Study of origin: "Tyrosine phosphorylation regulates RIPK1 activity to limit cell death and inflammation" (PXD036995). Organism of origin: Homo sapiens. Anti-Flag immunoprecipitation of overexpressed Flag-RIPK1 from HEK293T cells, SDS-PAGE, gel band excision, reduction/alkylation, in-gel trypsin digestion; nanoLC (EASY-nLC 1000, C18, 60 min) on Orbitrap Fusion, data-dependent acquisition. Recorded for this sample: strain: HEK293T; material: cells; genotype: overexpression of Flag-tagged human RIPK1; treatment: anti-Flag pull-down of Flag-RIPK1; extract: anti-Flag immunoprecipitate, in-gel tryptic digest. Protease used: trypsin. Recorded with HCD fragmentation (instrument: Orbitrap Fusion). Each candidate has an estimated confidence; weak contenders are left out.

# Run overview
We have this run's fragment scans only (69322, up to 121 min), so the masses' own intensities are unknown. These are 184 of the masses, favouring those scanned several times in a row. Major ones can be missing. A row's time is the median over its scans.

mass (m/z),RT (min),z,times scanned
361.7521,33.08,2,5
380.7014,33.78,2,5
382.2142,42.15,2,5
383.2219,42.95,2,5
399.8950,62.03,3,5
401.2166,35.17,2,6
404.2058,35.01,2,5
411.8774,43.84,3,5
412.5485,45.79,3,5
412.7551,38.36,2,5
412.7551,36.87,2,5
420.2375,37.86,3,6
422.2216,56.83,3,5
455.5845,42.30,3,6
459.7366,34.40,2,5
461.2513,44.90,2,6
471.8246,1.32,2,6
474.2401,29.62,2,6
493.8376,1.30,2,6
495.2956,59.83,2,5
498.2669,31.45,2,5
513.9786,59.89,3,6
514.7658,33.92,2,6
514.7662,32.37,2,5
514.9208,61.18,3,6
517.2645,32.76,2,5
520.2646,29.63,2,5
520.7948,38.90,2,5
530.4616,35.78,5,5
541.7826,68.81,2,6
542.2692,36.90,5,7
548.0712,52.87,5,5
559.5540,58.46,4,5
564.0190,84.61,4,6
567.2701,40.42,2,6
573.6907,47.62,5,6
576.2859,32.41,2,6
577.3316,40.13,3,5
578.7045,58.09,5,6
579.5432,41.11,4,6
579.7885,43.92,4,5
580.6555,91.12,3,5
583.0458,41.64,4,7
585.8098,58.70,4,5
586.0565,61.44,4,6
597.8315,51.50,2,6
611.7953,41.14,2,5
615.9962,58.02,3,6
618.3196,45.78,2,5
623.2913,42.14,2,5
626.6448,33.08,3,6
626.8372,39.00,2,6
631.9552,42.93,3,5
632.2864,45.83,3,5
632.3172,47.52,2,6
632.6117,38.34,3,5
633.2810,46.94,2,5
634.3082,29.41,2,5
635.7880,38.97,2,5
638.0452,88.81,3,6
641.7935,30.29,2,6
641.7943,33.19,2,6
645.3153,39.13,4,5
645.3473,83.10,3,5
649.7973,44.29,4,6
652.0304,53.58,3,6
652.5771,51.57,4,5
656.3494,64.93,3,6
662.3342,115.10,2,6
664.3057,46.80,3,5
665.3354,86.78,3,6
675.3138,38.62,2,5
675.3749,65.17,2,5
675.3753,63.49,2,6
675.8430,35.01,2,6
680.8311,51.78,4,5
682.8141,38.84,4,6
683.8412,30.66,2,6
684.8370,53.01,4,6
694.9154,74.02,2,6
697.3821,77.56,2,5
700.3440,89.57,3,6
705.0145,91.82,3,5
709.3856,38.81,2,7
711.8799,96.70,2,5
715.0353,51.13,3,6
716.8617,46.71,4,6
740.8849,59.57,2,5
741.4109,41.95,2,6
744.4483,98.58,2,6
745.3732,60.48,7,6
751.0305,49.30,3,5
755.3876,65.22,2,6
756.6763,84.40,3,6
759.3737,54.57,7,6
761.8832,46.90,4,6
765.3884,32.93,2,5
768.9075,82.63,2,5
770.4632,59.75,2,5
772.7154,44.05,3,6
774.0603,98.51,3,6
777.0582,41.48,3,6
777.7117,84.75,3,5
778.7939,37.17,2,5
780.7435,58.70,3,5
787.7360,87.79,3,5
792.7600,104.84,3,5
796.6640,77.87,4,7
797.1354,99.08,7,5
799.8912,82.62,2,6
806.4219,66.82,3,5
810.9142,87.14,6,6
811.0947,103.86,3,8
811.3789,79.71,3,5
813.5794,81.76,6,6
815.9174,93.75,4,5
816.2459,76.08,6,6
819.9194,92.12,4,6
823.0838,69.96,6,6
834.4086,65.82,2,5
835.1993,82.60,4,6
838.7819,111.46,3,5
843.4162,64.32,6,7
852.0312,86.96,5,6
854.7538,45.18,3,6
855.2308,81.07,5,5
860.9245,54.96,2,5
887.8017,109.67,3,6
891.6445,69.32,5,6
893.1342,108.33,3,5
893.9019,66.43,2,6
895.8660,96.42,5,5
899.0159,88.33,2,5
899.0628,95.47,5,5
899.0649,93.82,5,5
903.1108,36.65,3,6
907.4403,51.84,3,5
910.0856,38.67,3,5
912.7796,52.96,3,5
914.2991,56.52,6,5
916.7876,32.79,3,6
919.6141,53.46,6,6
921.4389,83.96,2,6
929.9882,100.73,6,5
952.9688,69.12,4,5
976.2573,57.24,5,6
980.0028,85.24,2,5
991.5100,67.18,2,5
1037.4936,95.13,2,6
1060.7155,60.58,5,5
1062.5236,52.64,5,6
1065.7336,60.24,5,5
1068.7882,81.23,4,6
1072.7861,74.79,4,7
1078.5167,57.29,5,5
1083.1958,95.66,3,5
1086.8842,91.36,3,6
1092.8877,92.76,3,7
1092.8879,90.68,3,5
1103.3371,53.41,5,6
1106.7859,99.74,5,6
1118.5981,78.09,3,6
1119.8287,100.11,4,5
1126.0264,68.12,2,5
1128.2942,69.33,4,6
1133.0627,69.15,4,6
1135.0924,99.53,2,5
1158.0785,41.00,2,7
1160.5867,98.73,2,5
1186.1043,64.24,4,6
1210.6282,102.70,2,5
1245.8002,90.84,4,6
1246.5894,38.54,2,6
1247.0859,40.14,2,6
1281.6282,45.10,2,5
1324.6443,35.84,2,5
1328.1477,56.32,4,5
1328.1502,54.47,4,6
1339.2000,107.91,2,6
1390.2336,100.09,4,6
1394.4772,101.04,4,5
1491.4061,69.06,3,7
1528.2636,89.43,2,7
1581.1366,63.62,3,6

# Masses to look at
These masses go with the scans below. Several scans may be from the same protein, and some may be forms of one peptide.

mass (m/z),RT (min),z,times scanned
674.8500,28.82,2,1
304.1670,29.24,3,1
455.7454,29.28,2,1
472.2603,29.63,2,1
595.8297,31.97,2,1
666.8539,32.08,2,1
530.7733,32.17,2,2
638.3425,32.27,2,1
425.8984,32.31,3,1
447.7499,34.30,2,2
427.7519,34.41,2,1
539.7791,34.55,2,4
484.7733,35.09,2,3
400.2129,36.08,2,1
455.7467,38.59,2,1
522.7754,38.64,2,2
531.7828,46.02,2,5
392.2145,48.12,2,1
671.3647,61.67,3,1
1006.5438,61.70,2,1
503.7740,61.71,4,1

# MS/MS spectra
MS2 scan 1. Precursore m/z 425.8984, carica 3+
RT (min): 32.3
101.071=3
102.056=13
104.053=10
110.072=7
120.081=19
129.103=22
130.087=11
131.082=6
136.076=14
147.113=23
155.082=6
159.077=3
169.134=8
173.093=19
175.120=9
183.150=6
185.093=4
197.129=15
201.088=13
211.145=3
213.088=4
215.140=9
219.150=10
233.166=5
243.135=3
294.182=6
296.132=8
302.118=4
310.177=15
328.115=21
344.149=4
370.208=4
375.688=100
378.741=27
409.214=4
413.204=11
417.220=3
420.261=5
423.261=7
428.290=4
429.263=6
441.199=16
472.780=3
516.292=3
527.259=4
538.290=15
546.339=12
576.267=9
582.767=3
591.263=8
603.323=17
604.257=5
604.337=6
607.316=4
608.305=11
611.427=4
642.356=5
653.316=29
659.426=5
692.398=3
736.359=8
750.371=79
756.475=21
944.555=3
Explained peaks: 175.120 y1 | 546.339 y5 | 659.426 y6 | 756.475 y7 | 378.741 y7++ | 429.263 y8++ | 944.555 y9 | 472.780 y9++ | 201.088 b2 | 420.261 y8-H2O++ | 173.093 a2 | 102.056 imm. E | 104.053 imm. M
Hits:
* AEMSTPLSVKGR, secure, 99%
Likely also present: VPDDIYK/2 at m/z 425.22, with 147.113 y1 | 197.129 b2 | 310.177 y2 | 423.261 y3 | 538.290 y4 | 653.316 y5 | 750.371 y6

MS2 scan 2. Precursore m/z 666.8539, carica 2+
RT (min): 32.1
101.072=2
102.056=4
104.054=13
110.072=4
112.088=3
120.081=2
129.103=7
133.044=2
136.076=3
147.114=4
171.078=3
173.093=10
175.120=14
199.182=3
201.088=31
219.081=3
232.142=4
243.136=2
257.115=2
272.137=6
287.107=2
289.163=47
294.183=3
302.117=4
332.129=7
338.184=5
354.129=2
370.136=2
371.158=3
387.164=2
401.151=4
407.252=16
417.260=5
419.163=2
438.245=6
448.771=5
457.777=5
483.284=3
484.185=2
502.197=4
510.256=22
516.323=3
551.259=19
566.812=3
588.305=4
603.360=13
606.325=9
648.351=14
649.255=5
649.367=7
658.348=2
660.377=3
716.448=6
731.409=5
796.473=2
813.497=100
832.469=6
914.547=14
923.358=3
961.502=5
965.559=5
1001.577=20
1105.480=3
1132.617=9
Relative to scan 1, the neutral mass is about 57.02 Da heavier. The peaks in common include that scan's b2 and y1. Moved by the same mass, divided by the ion's charge: scan 1's y5 to 603.360, y6 to 716.448, y7 to 813.497, y7++ to 407.252, y8++ to 457.777.
Explained peaks: 175.120 y1 | 232.142 y2 | 417.260 y3 | 516.323 y4 | 603.360 y5 | 716.448 y6 | 813.497 y7 | 407.252 y7++ | 914.547 y8 | 457.777 y8++ | 1001.577 y9 | 1132.617 y10 | 566.812 y10++ | 201.088 b2 | 332.129 b3 | 419.163 b4 | 796.473 y7-NH3 | 448.771 y8-H2O++ | 401.151 b4-H2O | 502.197 b5-H2O | 173.093 a2 | 219.081 int MS | 102.056 imm. E | 104.054 imm. M | 112.088 imm. R-NH3
Hits:
* AEMSTPLSVK[+57.0215]GR, favoured, 70%
* anything else, outside chance, 30%

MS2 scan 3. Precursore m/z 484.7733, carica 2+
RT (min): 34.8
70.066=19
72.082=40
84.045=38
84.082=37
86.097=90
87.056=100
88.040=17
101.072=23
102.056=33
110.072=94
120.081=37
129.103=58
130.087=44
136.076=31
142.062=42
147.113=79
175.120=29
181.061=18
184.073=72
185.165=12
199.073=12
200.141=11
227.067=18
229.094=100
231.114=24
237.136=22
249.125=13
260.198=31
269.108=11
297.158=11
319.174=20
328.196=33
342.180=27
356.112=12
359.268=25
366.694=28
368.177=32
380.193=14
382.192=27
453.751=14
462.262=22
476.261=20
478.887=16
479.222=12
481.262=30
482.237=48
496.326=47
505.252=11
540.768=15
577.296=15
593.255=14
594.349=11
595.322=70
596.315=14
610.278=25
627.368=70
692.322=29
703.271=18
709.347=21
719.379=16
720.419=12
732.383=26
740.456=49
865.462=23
Explained peaks: 147.113 y1 | 260.198 y2 | 359.268 y3 | 496.326 y4 | 627.368 y5 | 740.456 y6 | 229.094 b2 | 342.180 b3 | 610.278 b5 | 709.347 b6 | 129.103 y1-H2O | 130.087 y1-NH3 | 593.255 b5-NH3 | 692.322 b6-NH3 | 87.056 a1 | 476.261 precursor-NH3++ | 237.136 int HV | 269.108 int MH | 368.177 int MHV | 382.192 int LMH | 481.262 int LMHV | 72.082 imm. V | 84.082 imm. K-NH3 | 86.097 imm. L/I | 110.072 imm. H
Hits:
* [+57.0215]-GNLMHVLK, favoured, 70%
* anything else, outside chance, 30%

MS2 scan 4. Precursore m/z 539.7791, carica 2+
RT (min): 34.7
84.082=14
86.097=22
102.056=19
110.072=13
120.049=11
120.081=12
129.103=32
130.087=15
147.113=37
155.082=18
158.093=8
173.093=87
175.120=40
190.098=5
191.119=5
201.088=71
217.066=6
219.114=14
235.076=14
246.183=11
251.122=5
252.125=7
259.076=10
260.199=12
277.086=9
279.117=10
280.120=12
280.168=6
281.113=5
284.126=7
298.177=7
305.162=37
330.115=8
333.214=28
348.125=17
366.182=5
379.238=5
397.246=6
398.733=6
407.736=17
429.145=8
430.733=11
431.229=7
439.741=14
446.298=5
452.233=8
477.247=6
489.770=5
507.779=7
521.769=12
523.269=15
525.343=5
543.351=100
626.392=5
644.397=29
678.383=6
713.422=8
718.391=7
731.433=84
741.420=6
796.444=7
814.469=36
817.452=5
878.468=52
Explained peaks: 147.113 y1 | 246.183 y2 | 333.214 y3 | 446.298 y4 | 543.351 y5 | 644.397 y6 | 731.433 y7 | 878.468 y8 | 439.741 y8++ | 201.088 b2 | 348.125 b3 | 129.103 y1-H2O | 130.087 y1-NH3 | 525.343 y5-H2O | 626.392 y6-H2O | 713.422 y7-H2O | 814.469 y8-CH4SO | 407.736 y8-CH4SO++ | 430.733 y8-H2O++ | 431.229 y8-NH3++ | 284.126 b3-CH4SO | 330.115 b3-H2O | 173.093 a2 | 507.779 precursor-CH4SO++ | 217.066 int M[+15.9949]S-H2O | 235.076 int M[+15.9949]S | 259.076 int EM[+15.9949]-H2O | 277.086 int EM[+15.9949] | 280.168 int PLS-H2O | 298.177 int PLS | 397.246 int PLSV | 84.082 imm. K-NH3 | 86.097 imm. L/I | 102.056 imm. E
Hits:
* AEM[+15.9949]STPLSVK, secure, 99%

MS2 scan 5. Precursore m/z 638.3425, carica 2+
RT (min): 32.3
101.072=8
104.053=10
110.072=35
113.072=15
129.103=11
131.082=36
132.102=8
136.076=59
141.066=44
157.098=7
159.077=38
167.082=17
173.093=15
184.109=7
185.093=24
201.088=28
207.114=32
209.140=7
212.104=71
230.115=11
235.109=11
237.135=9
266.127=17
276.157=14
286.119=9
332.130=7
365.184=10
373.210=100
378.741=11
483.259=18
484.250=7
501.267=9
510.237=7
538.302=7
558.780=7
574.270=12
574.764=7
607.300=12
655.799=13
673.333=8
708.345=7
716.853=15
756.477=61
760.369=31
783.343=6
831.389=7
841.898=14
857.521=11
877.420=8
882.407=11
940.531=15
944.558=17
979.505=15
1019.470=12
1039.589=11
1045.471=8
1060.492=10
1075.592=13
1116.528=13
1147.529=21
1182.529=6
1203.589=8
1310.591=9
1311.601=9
Same neutral mass as scan 1, at another charge and at about the same time. Recurring here: that scan's b2, y7, y7++ and y9.
Explained peaks: 756.477 y7 | 378.741 y7++ | 857.521 y8 | 944.558 y9 | 1075.592 y10 | 538.302 y10++ | 201.088 b2 | 332.130 b3 | 173.093 a2 | 104.053 imm. M
Hits:
* AEMSTPLSVKGR, probable, 90%

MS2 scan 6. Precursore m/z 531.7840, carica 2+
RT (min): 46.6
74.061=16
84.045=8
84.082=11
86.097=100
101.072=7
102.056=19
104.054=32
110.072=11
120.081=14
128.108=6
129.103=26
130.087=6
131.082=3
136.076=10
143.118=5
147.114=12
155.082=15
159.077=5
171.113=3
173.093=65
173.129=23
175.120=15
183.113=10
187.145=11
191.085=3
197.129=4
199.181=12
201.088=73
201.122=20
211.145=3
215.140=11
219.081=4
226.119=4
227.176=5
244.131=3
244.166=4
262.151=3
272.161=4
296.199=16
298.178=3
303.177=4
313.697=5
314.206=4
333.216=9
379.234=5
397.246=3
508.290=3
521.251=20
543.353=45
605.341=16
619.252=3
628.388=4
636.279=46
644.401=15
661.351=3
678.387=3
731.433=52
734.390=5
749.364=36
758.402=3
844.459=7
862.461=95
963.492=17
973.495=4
Compared with scan 4, this peptide measures about 15.99 Da lighter. The peaks in common include scan 4's b2, y1, y3, y5, y6 and y7.
Explained peaks: 147.114 y1 | 333.216 y3 | 543.353 y5 | 644.401 y6 | 731.433 y7 | 201.088 b2 | 129.103 y1-H2O | 130.087 y1-NH3 | 313.697 y6-H2O++ | 844.459 y8-H2O | 173.093 a2 | 173.129 int LS-CO | 183.113 int LS-H2O | 191.085 int MS-CO | 201.122 int LS | 211.145 int PL | 219.081 int MS | 298.178 int PLS | 397.246 int PLSV | 74.061 imm. T | 84.045 imm. E-H2O | 84.082 imm. K-NH3 | 86.097 imm. L/I | 102.056 imm. E | 104.054 imm. M
Hits:
* AEMSTPLSVK, secure, 99%

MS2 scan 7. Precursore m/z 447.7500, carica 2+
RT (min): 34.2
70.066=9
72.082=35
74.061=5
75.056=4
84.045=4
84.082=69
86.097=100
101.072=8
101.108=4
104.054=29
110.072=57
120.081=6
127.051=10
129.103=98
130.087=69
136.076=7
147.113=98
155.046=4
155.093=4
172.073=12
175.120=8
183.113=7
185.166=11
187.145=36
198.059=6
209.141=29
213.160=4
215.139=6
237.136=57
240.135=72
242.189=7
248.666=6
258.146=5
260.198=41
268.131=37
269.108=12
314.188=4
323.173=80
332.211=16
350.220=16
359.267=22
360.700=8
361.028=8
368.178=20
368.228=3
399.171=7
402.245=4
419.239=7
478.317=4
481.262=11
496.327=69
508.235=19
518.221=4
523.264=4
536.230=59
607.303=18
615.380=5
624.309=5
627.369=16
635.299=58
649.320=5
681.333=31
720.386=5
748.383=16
Explained peaks: 147.113 y1 | 260.198 y2 | 359.267 y3 | 496.327 y4 | 248.666 y4++ | 627.369 y5 | 314.188 y5++ | 419.239 y7++ | 155.046 b2 | 268.131 b3 | 399.171 b4 | 536.230 b5 | 635.299 b6 | 748.383 b7 | 129.103 y1-H2O | 130.087 y1-NH3 | 242.189 y2-H2O | 478.317 y4-H2O | 518.221 b5-H2O | 127.051 a2 | 240.135 a3 | 508.235 a5 | 607.303 a6 | 720.386 a7 | 185.166 int VL-CO | 209.141 int HV-CO | 213.160 int VL | 237.136 int HV | 269.108 int MH | 350.220 int HVL | 368.178 int MHV | 481.262 int LMHV | 72.082 imm. V | 84.082 imm. K-NH3 | 86.097 imm. L/I | 101.108 imm. K | 104.054 imm. M | 110.072 imm. H
Hits:
* GN[-17.0265]LMHVLK, favoured, 65%
* anything else, outside chance, 35%

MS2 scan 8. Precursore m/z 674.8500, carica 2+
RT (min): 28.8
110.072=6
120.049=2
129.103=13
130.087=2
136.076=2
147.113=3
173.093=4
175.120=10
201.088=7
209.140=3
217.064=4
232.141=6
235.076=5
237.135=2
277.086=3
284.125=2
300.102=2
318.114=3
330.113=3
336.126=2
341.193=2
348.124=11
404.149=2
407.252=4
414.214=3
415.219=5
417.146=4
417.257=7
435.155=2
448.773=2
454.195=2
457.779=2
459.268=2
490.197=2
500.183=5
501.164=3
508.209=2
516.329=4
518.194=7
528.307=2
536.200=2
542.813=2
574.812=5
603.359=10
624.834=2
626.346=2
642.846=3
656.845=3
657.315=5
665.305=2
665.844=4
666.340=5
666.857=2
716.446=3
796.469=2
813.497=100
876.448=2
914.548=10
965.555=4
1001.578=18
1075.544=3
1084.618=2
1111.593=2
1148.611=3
Relative to scan 5, this peptide measures about 73.02 Da heavier. Shared peaks include that scan's b2. Shifted by that mass, divided by the ion's charge: that scan's y10 to 1148.611, y10++ to 574.812.
Explained peaks: 175.120 y1 | 232.141 y2 | 417.257 y3 | 516.329 y4 | 603.359 y5 | 716.446 y6 | 813.497 y7 | 407.252 y7++ | 914.548 y8 | 457.779 y8++ | 1001.578 y9 | 1148.611 y10 | 574.812 y10++ | 201.088 b2 | 348.124 b3 | 435.155 b4 | 536.200 b5 | 796.469 y7-NH3 | 448.773 y8-H2O++ | 1084.618 y10-CH4SO | 542.813 y10-CH4SO++ | 284.125 b3-CH4SO | 330.113 b3-H2O | 417.146 b4-H2O | 518.194 b5-H2O | 173.093 a2 | 508.209 a5 | 665.844 precursor-H2O++ | 666.340 precursor-NH3++ | 217.064 int M[+15.9949]S-H2O | 235.076 int M[+15.9949]S | 277.086 int EM[+15.9949] | 318.114 int M[+15.9949]ST-H2O | 336.126 int M[+15.9949]ST
Hits:
* AEM[+15.9949]STPLSVK[+57.0215]GR, probable, 90%

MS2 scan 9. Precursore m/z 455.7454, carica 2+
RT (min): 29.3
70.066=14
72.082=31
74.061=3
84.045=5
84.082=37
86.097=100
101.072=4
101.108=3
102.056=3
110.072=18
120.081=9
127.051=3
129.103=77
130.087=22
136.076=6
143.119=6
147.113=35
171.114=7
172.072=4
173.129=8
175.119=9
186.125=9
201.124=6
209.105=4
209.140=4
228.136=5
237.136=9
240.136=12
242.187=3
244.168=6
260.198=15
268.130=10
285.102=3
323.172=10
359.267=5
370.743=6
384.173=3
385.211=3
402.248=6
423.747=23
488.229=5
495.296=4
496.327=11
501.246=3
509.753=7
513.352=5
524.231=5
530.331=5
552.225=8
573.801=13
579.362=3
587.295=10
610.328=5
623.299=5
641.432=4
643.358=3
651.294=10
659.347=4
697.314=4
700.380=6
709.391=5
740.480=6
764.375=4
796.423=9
Explained peaks: 147.113 y1 | 260.198 y2 | 359.267 y3 | 496.327 y4 | 643.358 y5 | 268.130 b3 | 552.225 b5 | 651.294 b6 | 764.375 b7 | 129.103 y1-H2O | 130.087 y1-NH3 | 242.187 y2-H2O | 579.362 y5-CH4SO | 488.229 b5-CH4SO | 587.295 b6-CH4SO | 700.380 b7-CH4SO | 127.051 a2 | 240.136 a3 | 524.231 a5 | 623.299 a6 | 423.747 precursor-CH4SO++ | 209.140 int HV-CO | 237.136 int HV | 285.102 int M[+15.9949]H | 384.173 int M[+15.9949]HV | 72.082 imm. V | 84.082 imm. K-NH3 | 86.097 imm. L/I | 101.108 imm. K | 110.072 imm. H
Hits:
* GN[-17.0265]LM[+15.9949]HVLK, uncertain, 40%
* anything else, uncertain, 60%

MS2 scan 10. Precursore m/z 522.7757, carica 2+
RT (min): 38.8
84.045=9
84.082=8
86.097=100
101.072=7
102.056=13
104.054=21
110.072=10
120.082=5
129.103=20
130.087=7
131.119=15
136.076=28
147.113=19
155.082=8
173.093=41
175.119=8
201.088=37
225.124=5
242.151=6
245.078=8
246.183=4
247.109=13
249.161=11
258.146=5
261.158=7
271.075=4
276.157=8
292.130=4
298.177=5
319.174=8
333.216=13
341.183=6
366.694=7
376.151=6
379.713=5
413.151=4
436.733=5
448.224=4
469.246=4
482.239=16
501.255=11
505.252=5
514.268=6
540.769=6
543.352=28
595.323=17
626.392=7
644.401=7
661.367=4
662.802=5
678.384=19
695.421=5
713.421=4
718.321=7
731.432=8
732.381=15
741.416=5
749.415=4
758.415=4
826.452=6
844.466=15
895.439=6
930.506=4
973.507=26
Against scan 6, the neutral mass is about 18.02 Da lighter. Recurring here: scan 6's b2, y1, y3, y5 and y6. Shifted by that mass: that scan's y7 to 713.421.
Explained peaks: 147.113 y1 | 246.183 y2 | 333.216 y3 | 543.352 y5 | 644.401 y6 | 713.421 y7 | 844.466 y8 | 973.507 y9 | 201.088 b2 | 129.103 y1-H2O | 130.087 y1-NH3 | 626.392 y6-H2O | 826.452 y8-H2O | 173.093 a2 | 514.268 precursor-NH3++ | 298.177 int PLS | 84.045 imm. E-H2O | 84.082 imm. K-NH3 | 86.097 imm. L/I | 102.056 imm. E | 104.054 imm. M
Hits:
* AEMS[-18.0106]TPLSVK, favoured, 65%
* AEMST[-18.0106]PLSVK, outside chance, 20%

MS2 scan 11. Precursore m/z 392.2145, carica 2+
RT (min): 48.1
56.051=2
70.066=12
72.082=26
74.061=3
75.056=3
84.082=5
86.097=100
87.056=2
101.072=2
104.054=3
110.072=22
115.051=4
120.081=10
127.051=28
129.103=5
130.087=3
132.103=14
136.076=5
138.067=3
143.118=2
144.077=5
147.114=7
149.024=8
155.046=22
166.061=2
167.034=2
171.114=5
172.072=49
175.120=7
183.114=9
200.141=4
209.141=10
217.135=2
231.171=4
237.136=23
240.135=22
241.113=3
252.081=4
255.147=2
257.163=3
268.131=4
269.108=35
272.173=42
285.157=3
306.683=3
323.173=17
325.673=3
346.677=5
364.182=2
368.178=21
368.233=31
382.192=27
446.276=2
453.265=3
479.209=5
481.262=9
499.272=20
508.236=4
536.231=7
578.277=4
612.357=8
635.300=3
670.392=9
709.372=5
Explained peaks: 132.103 y1 | 231.171 y2 | 368.233 y3 | 499.272 y4 | 612.357 y5 | 306.683 y5++ | 172.072 b2 | 285.157 b3 | 481.262 y4-H2O | 709.372 y6-NH3 | 155.046 b2-NH3 | 268.131 b3-NH3 | 536.231 b5-NH3 | 635.300 b6-NH3 | 144.077 a2 | 257.163 a3 | 209.141 int HV-CO | 237.136 int HV | 241.113 int MH-CO | 269.108 int MH | 368.178 int MHV | 382.192 int LMH | 72.082 imm. V | 86.097 imm. L/I | 87.056 imm. N | 104.054 imm. M | 110.072 imm. H
Hits:
* GNLMHVL, secure, 98%

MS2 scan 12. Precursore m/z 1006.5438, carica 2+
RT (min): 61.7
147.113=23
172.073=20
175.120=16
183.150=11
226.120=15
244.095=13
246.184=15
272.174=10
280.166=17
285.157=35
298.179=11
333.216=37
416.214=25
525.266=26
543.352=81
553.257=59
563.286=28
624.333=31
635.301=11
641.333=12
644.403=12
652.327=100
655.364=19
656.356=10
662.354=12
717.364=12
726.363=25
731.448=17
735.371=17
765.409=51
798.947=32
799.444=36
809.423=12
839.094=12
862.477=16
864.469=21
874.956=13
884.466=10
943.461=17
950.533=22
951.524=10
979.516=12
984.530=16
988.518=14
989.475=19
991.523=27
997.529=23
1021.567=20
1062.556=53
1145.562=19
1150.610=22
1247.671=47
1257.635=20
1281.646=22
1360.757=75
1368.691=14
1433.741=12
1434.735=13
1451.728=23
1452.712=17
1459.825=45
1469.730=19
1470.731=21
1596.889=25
Compared with scan 6, this peptide measures about 949.52 Da heavier. Recurring here: that scan's y1, y3, y5 and y6. Shifted by that mass: that scan's b2 to 1150.610 (b10 here).
Explained peaks: 147.113 y1 | 246.184 y2 | 333.216 y3 | 543.352 y5 | 644.403 y6 | 862.477 y8 | 991.523 y9 | 1062.556 y10 | 1247.671 y11 | 624.333 y11++ | 1360.757 y12 | 1459.825 y13 | 1596.889 y14 | 798.947 y14++ | 864.469 y15++ | 172.073 b2 | 285.157 b3 | 553.257 b5 | 652.327 b6 | 765.409 b7 | 950.533 b8 | 1021.567 b9 | 1150.610 b10 | 1281.646 b11 | 641.333 b11++ | 1368.691 b12 | 1469.730 b13 | 735.371 b13++ | 635.301 b6-NH3 | 1451.728 b13-H2O | 1452.712 b13-NH3 | 726.363 b13-H2O++ | 874.956 b16-H2O++ | 525.266 a5 | 997.529 precursor-H2O++ | 280.166 int PLS-H2O | 298.179 int PLS | 799.444 y14++ 13C | 1470.731 b13 13C
Hits:
* GNLMHVLK[+57.0215]AEMSTPLSVK, probable, 90%

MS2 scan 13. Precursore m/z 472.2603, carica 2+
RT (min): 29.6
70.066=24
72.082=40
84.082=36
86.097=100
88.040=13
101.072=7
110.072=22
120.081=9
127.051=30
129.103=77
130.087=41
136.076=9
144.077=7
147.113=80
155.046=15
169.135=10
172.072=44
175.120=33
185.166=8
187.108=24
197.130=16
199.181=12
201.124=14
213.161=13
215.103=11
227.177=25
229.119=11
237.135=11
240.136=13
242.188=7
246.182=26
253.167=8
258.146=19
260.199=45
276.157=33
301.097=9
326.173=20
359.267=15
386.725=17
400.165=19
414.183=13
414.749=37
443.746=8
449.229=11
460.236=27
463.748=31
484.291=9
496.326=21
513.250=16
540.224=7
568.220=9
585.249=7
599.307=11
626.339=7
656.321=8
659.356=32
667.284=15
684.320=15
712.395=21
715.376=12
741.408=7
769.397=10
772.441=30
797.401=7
Against scan 11, the neutral mass is about 160.09 Da heavier. Recurring here: that scan's b2. Shifted by that mass, divided by the ion's charge: scan 11's y4 to 659.356 (y5 here), y5 to 772.441 (y6 here), y5++ to 386.725 (y6++ here).
Explained peaks: 147.113 y1 | 260.199 y2 | 359.267 y3 | 496.326 y4 | 659.356 y5 | 772.441 y6 | 386.725 y6++ | 443.746 y7++ | 172.072 b2 | 585.249 b5 | 684.320 b6 | 797.401 b7 | 129.103 y1-H2O | 130.087 y1-NH3 | 242.188 y2-H2O | 155.046 b2-NH3 | 568.220 b5-NH3 | 667.284 b6-NH3 | 144.077 a2 | 656.321 a6 | 463.748 precursor-NH3++ | 185.166 int VL-CO | 213.161 int VL | 237.135 int HV | 301.097 int M[+31.9898]H | 400.165 int M[+31.9898]HV | 414.183 int LM[+31.9898]H | 513.250 int LM[+31.9898]HV | 72.082 imm. V | 84.082 imm. K-NH3 | 86.097 imm. L/I | 110.072 imm. H
Hits:
* GNLM[+31.9898]HVLK, probable, 90%

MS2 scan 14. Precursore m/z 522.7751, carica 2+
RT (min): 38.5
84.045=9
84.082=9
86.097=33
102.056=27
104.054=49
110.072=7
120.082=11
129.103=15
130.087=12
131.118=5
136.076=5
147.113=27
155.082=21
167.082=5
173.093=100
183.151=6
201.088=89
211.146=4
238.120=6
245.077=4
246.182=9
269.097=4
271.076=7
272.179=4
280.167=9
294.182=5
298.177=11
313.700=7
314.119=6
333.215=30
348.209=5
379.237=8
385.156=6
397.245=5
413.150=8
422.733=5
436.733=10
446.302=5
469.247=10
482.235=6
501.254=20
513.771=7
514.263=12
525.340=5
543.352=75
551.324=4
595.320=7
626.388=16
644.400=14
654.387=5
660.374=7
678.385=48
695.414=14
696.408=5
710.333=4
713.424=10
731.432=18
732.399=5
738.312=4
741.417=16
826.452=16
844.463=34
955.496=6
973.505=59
Explained peaks: 147.113 y1 | 246.182 y2 | 333.215 y3 | 446.302 y4 | 543.352 y5 | 272.179 y5++ | 644.400 y6 | 713.424 y7 | 844.463 y8 | 422.733 y8++ | 973.505 y9 | 201.088 b2 | 129.103 y1-H2O | 130.087 y1-NH3 | 525.340 y5-H2O | 626.388 y6-H2O | 313.700 y6-H2O++ | 695.414 y7-H2O | 348.209 y7-H2O++ | 826.452 y8-H2O | 955.496 y9-H2O | 314.119 b3-H2O | 173.093 a2 | 513.771 precursor-H2O++ | 514.263 precursor-NH3++ | 183.151 int PL-CO | 211.146 int PL | 280.167 int PLS-H2O | 298.177 int PLS | 397.245 int PLSV | 84.045 imm. E-H2O | 84.082 imm. K-NH3 | 86.097 imm. L/I | 102.056 imm. E | 104.054 imm. M
Hits:
* AEMS[-18.0106]TPLSVK, uncertain, 40%
* AEMST[-18.0106]PLSVK, outside chance, 35%
* anything else, outside chance, 25%

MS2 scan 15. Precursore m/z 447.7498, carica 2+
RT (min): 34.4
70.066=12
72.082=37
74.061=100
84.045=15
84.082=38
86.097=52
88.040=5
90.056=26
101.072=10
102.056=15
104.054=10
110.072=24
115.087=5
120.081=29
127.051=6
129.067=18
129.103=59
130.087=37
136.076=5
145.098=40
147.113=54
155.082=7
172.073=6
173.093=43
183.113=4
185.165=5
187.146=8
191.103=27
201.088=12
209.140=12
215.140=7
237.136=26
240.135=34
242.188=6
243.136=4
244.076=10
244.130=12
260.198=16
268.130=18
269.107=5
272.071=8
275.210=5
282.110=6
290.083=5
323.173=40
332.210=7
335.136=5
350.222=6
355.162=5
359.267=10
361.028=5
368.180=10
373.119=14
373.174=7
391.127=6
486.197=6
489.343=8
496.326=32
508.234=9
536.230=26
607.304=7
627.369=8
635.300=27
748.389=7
Against scan 13, the neutral mass is about 49.02 Da lighter. The peaks in common include scan 13's y1, y2, y3 and y4. Moved by the same mass: that scan's b5 to 536.230, b6 to 635.300, b7 to 748.389.
Explained peaks: 147.113 y1 | 260.198 y2 | 359.267 y3 | 496.326 y4 | 627.369 y5 | 268.130 b3 | 536.230 b5 | 635.300 b6 | 748.389 b7 | 129.103 y1-H2O | 130.087 y1-NH3 | 242.188 y2-H2O | 127.051 a2 | 240.135 a3 | 508.234 a5 | 607.304 a6 | 350.222 int HVL | 368.180 int MHV | 72.082 imm. V | 84.082 imm. K-NH3 | 86.097 imm. L/I | 104.054 imm. M | 110.072 imm. H
Hits:
* GN[-17.0265]LMHVLK, uncertain, 60%
* anything else, uncertain, 40%

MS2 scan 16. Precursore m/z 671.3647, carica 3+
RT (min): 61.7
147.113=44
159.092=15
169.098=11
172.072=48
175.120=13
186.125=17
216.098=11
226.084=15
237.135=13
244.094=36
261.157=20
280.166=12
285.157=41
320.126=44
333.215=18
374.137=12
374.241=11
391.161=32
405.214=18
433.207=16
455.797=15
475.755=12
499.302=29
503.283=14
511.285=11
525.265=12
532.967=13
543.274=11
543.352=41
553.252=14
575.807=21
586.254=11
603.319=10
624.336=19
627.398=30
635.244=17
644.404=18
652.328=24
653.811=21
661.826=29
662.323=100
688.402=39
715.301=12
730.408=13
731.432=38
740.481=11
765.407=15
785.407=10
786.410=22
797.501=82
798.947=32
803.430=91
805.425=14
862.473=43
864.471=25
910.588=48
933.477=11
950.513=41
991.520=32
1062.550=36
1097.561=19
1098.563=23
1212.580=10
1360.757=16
Same neutral mass as scan 12, in a different charge state and at about the same time. The peaks in common include that scan's y6, y8, y9, y10, y11++, y12, y14++ and y15++.
Explained peaks: 147.113 y1 | 333.215 y3 | 543.352 y5 | 644.404 y6 | 731.432 y7 | 862.473 y8 | 991.520 y9 | 1062.550 y10 | 624.336 y11++ | 1360.757 y12 | 730.408 y13++ | 798.947 y14++ | 864.471 y15++ | 172.072 b2 | 285.157 b3 | 553.252 b5 | 652.328 b6 | 765.407 b7 | 950.513 b8 | 511.285 b9++ | 575.807 b10++ | 933.477 b17++ | 525.265 a5 | 320.126 int MST
Hits:
* GNLMHVLK[+57.0215]AEMSTPLSVK, probable, 90%

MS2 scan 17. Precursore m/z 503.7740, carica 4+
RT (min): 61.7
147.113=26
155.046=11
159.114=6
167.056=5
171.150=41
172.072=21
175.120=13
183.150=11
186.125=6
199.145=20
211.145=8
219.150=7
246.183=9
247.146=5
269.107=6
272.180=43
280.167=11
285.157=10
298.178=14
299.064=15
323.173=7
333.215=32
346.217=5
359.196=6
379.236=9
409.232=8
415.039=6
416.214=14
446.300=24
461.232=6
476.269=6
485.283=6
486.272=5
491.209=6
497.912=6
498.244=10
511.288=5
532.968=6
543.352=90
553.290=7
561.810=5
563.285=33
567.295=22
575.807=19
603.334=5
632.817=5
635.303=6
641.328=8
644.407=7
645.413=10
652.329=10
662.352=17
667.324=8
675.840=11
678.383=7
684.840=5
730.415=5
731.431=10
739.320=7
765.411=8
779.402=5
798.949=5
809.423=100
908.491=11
Same neutral mass as scan 16, in a different charge state and at about the same time. Shared peaks include that scan's b10++, y1, y3, y5, y6, y7, y13++ and y14++.
Explained peaks: 147.113 y1 | 246.183 y2 | 333.215 y3 | 446.300 y4 | 543.352 y5 | 272.180 y5++ | 644.407 y6 | 731.431 y7 | 730.415 y13++ | 798.949 y14++ | 532.968 y14+++ | 172.072 b2 | 285.157 b3 | 652.329 b6 | 765.411 b7 | 511.288 b9++ | 575.807 b10++ | 641.328 b11++ | 684.840 b12++ | 155.046 b2-NH3 | 635.303 b6-NH3 | 567.295 b10-NH3++ | 632.817 b11-NH3++ | 675.840 b12-H2O++ | 183.150 int PL-CO | 211.145 int PL | 269.107 int MH | 280.167 int PLS-H2O | 298.178 int PLS
Hits:
* GNLMHVLK[+57.0215]AEMSTPLSVK, favoured, 70%
* anything else, outside chance, 30%

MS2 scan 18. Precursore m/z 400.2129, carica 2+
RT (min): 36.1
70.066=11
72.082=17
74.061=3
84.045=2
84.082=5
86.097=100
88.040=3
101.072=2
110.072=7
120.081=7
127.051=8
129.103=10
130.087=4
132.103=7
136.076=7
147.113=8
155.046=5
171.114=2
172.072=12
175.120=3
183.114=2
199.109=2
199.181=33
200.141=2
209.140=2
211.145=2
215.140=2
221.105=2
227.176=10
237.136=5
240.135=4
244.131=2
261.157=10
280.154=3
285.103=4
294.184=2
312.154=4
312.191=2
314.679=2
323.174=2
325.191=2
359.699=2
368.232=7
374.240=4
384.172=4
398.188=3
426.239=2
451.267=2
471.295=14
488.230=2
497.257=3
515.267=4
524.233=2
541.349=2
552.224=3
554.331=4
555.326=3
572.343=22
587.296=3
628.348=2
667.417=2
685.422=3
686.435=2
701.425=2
Relative to scan 11, this peptide measures about 16.00 Da heavier. The peaks in common include that scan's b2, y1 and y3. Shifted by that mass, divided by the ion's charge: that scan's y4 to 515.267, y5 to 628.348, y5++ to 314.679.
Explained peaks: 132.103 y1 | 368.232 y3 | 515.267 y4 | 628.348 y5 | 314.679 y5++ | 172.072 b2 | 451.267 y4-CH4SO | 497.257 y4-H2O | 155.046 b2-NH3 | 552.224 b5-NH3 | 384.172 int M[+15.9949]HV | 398.188 int LM[+15.9949]H | 72.082 imm. V | 86.097 imm. L/I | 110.072 imm. H
Hits:
* GNLM[+15.9949]HVL, uncertain, 50%
* anything else, uncertain, 50%

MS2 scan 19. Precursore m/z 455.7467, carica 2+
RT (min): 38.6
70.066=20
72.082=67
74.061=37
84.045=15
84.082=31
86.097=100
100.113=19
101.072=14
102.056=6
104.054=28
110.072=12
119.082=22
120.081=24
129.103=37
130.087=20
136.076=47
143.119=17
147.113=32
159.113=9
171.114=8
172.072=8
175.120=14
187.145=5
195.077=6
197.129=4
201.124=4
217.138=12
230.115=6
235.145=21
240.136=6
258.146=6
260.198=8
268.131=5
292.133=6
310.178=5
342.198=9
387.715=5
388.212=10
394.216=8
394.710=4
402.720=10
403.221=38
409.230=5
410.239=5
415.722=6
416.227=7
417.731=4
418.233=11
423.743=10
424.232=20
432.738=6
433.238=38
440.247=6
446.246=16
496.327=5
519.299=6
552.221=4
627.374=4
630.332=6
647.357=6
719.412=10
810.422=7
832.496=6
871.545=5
Explained peaks: 147.113 y1 | 260.198 y2 | 496.327 y4 | 268.131 b3 | 552.221 b5 | 129.103 y1-H2O | 130.087 y1-NH3 | 240.136 a3 | 423.743 precursor-CH4SO++ | 72.082 imm. V | 84.082 imm. K-NH3 | 86.097 imm. L/I | 104.054 imm. M | 110.072 imm. H
Hits:
* GN[-17.0265]LM[+15.9949]HVLK, uncertain, 45%
* VYQMLQK as its M+1 isotope, outside chance, 15%
* anything else, uncertain, 40%

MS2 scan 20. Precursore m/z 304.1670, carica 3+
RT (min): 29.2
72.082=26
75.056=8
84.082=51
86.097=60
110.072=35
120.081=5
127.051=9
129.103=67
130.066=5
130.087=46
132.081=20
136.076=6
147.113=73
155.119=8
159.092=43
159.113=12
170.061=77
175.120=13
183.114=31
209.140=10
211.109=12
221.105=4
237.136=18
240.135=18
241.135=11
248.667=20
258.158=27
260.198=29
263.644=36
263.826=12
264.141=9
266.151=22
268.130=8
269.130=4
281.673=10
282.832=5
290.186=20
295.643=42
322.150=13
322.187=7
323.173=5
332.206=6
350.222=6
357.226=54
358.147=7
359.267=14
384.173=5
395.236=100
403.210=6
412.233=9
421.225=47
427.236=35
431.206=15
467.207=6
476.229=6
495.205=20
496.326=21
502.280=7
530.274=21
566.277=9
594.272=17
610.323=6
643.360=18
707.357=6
Against scan 13, this peptide measures about 33.03 Da lighter. Shared peaks include scan 13's y1, y2, y3 and y4. Shifted by that mass, divided by the ion's charge: scan 13's y7++ to 427.236.
Explained peaks: 147.113 y1 | 260.198 y2 | 359.267 y3 | 496.326 y4 | 248.667 y4++ | 643.360 y5 | 322.187 y5++ | 427.236 y7++ | 268.130 b3 | 129.103 y1-H2O | 130.087 y1-NH3 | 290.186 y5-CH4SO++ | 395.236 y7-CH4SO++ | 127.051 a2 | 240.135 a3 | 282.832 precursor-CH4SO+++ | 350.222 int HVL | 358.147 int N[-17.0265]LM[+15.9949] | 384.173 int M[+15.9949]HV | 495.205 int N[-17.0265]LM[+15.9949]H | 72.082 imm. V | 84.082 imm. K-NH3 | 86.097 imm. L/I | 110.072 imm. H
Hits:
* GN[-17.0265]LM[+15.9949]HVLK, favoured, 70%
* anything else, outside chance, 30%

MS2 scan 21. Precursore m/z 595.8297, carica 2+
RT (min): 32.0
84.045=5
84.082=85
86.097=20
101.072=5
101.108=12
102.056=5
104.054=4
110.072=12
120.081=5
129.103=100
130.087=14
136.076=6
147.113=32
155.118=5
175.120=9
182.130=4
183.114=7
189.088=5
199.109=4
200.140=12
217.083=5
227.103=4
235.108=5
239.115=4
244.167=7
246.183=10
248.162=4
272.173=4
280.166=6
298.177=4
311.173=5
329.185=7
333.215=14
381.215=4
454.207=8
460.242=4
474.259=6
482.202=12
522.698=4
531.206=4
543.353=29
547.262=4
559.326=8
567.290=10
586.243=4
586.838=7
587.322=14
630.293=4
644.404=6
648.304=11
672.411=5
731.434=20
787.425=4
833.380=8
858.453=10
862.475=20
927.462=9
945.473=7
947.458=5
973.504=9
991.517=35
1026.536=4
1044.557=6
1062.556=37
Relative to scan 6, this peptide measures about 128.09 Da heavier. Shared peaks include scan 6's y1, y3, y5, y6 and y7. Shifted by that mass: scan 6's b2 to 329.185 (b3 here).
Explained peaks: 147.113 y1 | 246.183 y2 | 333.215 y3 | 543.353 y5 | 644.404 y6 | 731.434 y7 | 862.475 y8 | 991.517 y9 | 1062.556 y10 | 200.140 b2 | 329.185 b3 | 547.262 b5 | 648.304 b6 | 858.453 b8 | 945.473 b9 | 129.103 y1-H2O | 130.087 y1-NH3 | 973.504 y9-H2O | 182.130 b2-H2O | 183.114 b2-NH3 | 311.173 b3-H2O | 630.293 b6-H2O | 927.462 b9-H2O | 1026.536 b10-H2O | 101.108 a1 | 587.322 precursor-NH3++ | 189.088 int ST | 199.109 int TP | 280.166 int PLS-H2O | 298.177 int PLS | 84.045 imm. E-H2O | 84.082 imm. K-NH3 | 86.097 imm. L/I | 102.056 imm. E | 104.054 imm. M
Hits:
* KAEMSTPLSVK, secure, 99%

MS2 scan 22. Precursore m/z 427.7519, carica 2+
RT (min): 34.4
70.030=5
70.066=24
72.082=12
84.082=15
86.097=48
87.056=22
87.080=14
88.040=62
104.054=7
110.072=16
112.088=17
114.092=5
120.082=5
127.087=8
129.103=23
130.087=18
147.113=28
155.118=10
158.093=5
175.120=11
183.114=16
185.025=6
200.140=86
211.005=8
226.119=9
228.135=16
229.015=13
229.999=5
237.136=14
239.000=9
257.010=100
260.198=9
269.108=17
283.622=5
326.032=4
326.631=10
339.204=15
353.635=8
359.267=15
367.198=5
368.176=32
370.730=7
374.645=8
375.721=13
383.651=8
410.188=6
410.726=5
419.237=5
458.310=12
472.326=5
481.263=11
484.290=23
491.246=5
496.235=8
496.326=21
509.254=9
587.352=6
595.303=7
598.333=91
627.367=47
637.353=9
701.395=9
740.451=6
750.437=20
Compared with scan 13, the neutral mass is about 89.02 Da lighter. Recurring here: scan 13's y1, y2, y3 and y4. Shifted by that mass: that scan's b5 to 496.235 (b4 here), b6 to 595.303 (b5 here).
Explained peaks: 147.113 y1 | 260.198 y2 | 359.267 y3 | 496.326 y4 | 627.367 y5 | 740.451 y6 | 370.730 y6++ | 228.135 b2 | 496.235 b4 | 595.303 b5 | 129.103 y1-H2O | 130.087 y1-NH3 | 87.056 a1 | 200.140 a2 | 419.237 precursor-NH3++ | 368.176 int MHV | 481.263 int LMHV | 72.082 imm. V | 84.082 imm. K-NH3 | 86.097 imm. L/I | 104.054 imm. M | 110.072 imm. H
Hits:
* NLMHVLK, secure, 99%

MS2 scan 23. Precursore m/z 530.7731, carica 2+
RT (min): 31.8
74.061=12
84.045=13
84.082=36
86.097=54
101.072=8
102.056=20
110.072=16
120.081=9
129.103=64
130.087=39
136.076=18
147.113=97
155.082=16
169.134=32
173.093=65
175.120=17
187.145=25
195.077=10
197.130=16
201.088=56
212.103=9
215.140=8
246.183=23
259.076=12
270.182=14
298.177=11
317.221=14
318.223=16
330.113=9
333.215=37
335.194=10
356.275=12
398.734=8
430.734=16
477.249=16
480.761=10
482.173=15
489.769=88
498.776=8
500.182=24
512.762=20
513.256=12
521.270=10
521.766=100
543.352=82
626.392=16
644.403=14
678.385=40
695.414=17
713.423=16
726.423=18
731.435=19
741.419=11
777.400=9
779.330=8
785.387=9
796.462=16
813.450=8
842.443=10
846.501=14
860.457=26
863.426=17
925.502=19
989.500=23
Compared with scan 4, this peptide measures about 18.01 Da lighter. Shared peaks include scan 4's b2, y1, y2, y3, y5 and y6. Shifted by that mass, divided by the ion's charge: scan 4's y7 to 713.423, y8 to 860.457, y8++ to 430.734.
Explained peaks: 147.113 y1 | 246.183 y2 | 333.215 y3 | 543.352 y5 | 644.403 y6 | 713.423 y7 | 860.457 y8 | 430.734 y8++ | 989.500 y9 | 201.088 b2 | 129.103 y1-H2O | 130.087 y1-NH3 | 626.392 y6-H2O | 695.414 y7-H2O | 796.462 y8-CH4SO | 842.443 y8-H2O | 398.734 y8-CH4SO++ | 925.502 y9-CH4SO | 330.113 b3-H2O | 500.182 b5-H2O | 173.093 a2 | 498.776 precursor-CH4SO++ | 521.766 precursor-H2O++ | 298.177 int PLS | 74.061 imm. T | 84.045 imm. E-H2O | 84.082 imm. K-NH3 | 86.097 imm. L/I | 102.056 imm. E
Hits:
* AEM[+15.9949]S[-18.0106]TPLSVK, uncertain, 60%
* AEM[+15.9949]ST[-18.0106]PLSVK, outside chance, 30%

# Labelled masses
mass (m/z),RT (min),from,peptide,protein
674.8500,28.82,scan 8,AEM[+15.9949]STPLSVK[+57.0215]GR,RIPK1
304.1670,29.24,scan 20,GN[-17.0265]LM[+15.9949]HVLK (uncertain),"RIPK1, if the peptide is right"
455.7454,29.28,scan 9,GN[-17.0265]LM[+15.9949]HVLK (only a guess),"RIPK1, if the peptide is right"
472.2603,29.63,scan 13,GNLM[+31.9898]HVLK,RIPK1
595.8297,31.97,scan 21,KAEMSTPLSVK,RIPK1
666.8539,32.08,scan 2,AEMSTPLSVK[+57.0215]GR (uncertain),"RIPK1, if the peptide is right"
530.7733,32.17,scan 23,AEM[+15.9949]S[-18.0106]TPLSVK (site uncertain),RIPK1
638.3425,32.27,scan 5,AEMSTPLSVKGR,RIPK1
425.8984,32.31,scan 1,AEMSTPLSVKGR,RIPK1
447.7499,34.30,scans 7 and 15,GN[-17.0265]LMHVLK (uncertain),"RIPK1, if the peptide is right"
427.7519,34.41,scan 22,NLMHVLK,RIPK1
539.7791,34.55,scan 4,AEM[+15.9949]STPLSVK,RIPK1
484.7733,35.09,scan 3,[+57.0215]-GNLMHVLK (uncertain),"RIPK1, if the peptide is right"
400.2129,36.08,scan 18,GNLM[+15.9949]HVL (uncertain),"RIPK1, if the peptide is right"
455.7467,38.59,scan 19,GN[-17.0265]LM[+15.9949]HVLK (only a guess),"RIPK1, if the peptide is right"
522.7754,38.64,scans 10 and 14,AEMS[-18.0106]TPLSVK (site uncertain),RIPK1
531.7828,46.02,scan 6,AEMSTPLSVK,RIPK1
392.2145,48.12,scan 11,GNLMHVL,RIPK1
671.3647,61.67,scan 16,GNLMHVLK[+57.0215]AEMSTPLSVK,RIPK1
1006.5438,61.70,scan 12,GNLMHVLK[+57.0215]AEMSTPLSVK,RIPK1
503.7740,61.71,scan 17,GNLMHVLK[+57.0215]AEMSTPLSVK (uncertain),"RIPK1, if the peptide is right"

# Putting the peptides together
- Scans 1, 4, 5, 6, 8, 10, 11, 12, 13, 16, 21, 22 and 23: 7 peptides of Receptor-interacting serine/threonine-protein kinase 1 (RIPK1, Q13546). These scans cover residues 98-117 of its 671 residues. Scans 2, 3, 7, 9, 14, 15, 17, 18, 19 and 20 may belong here too.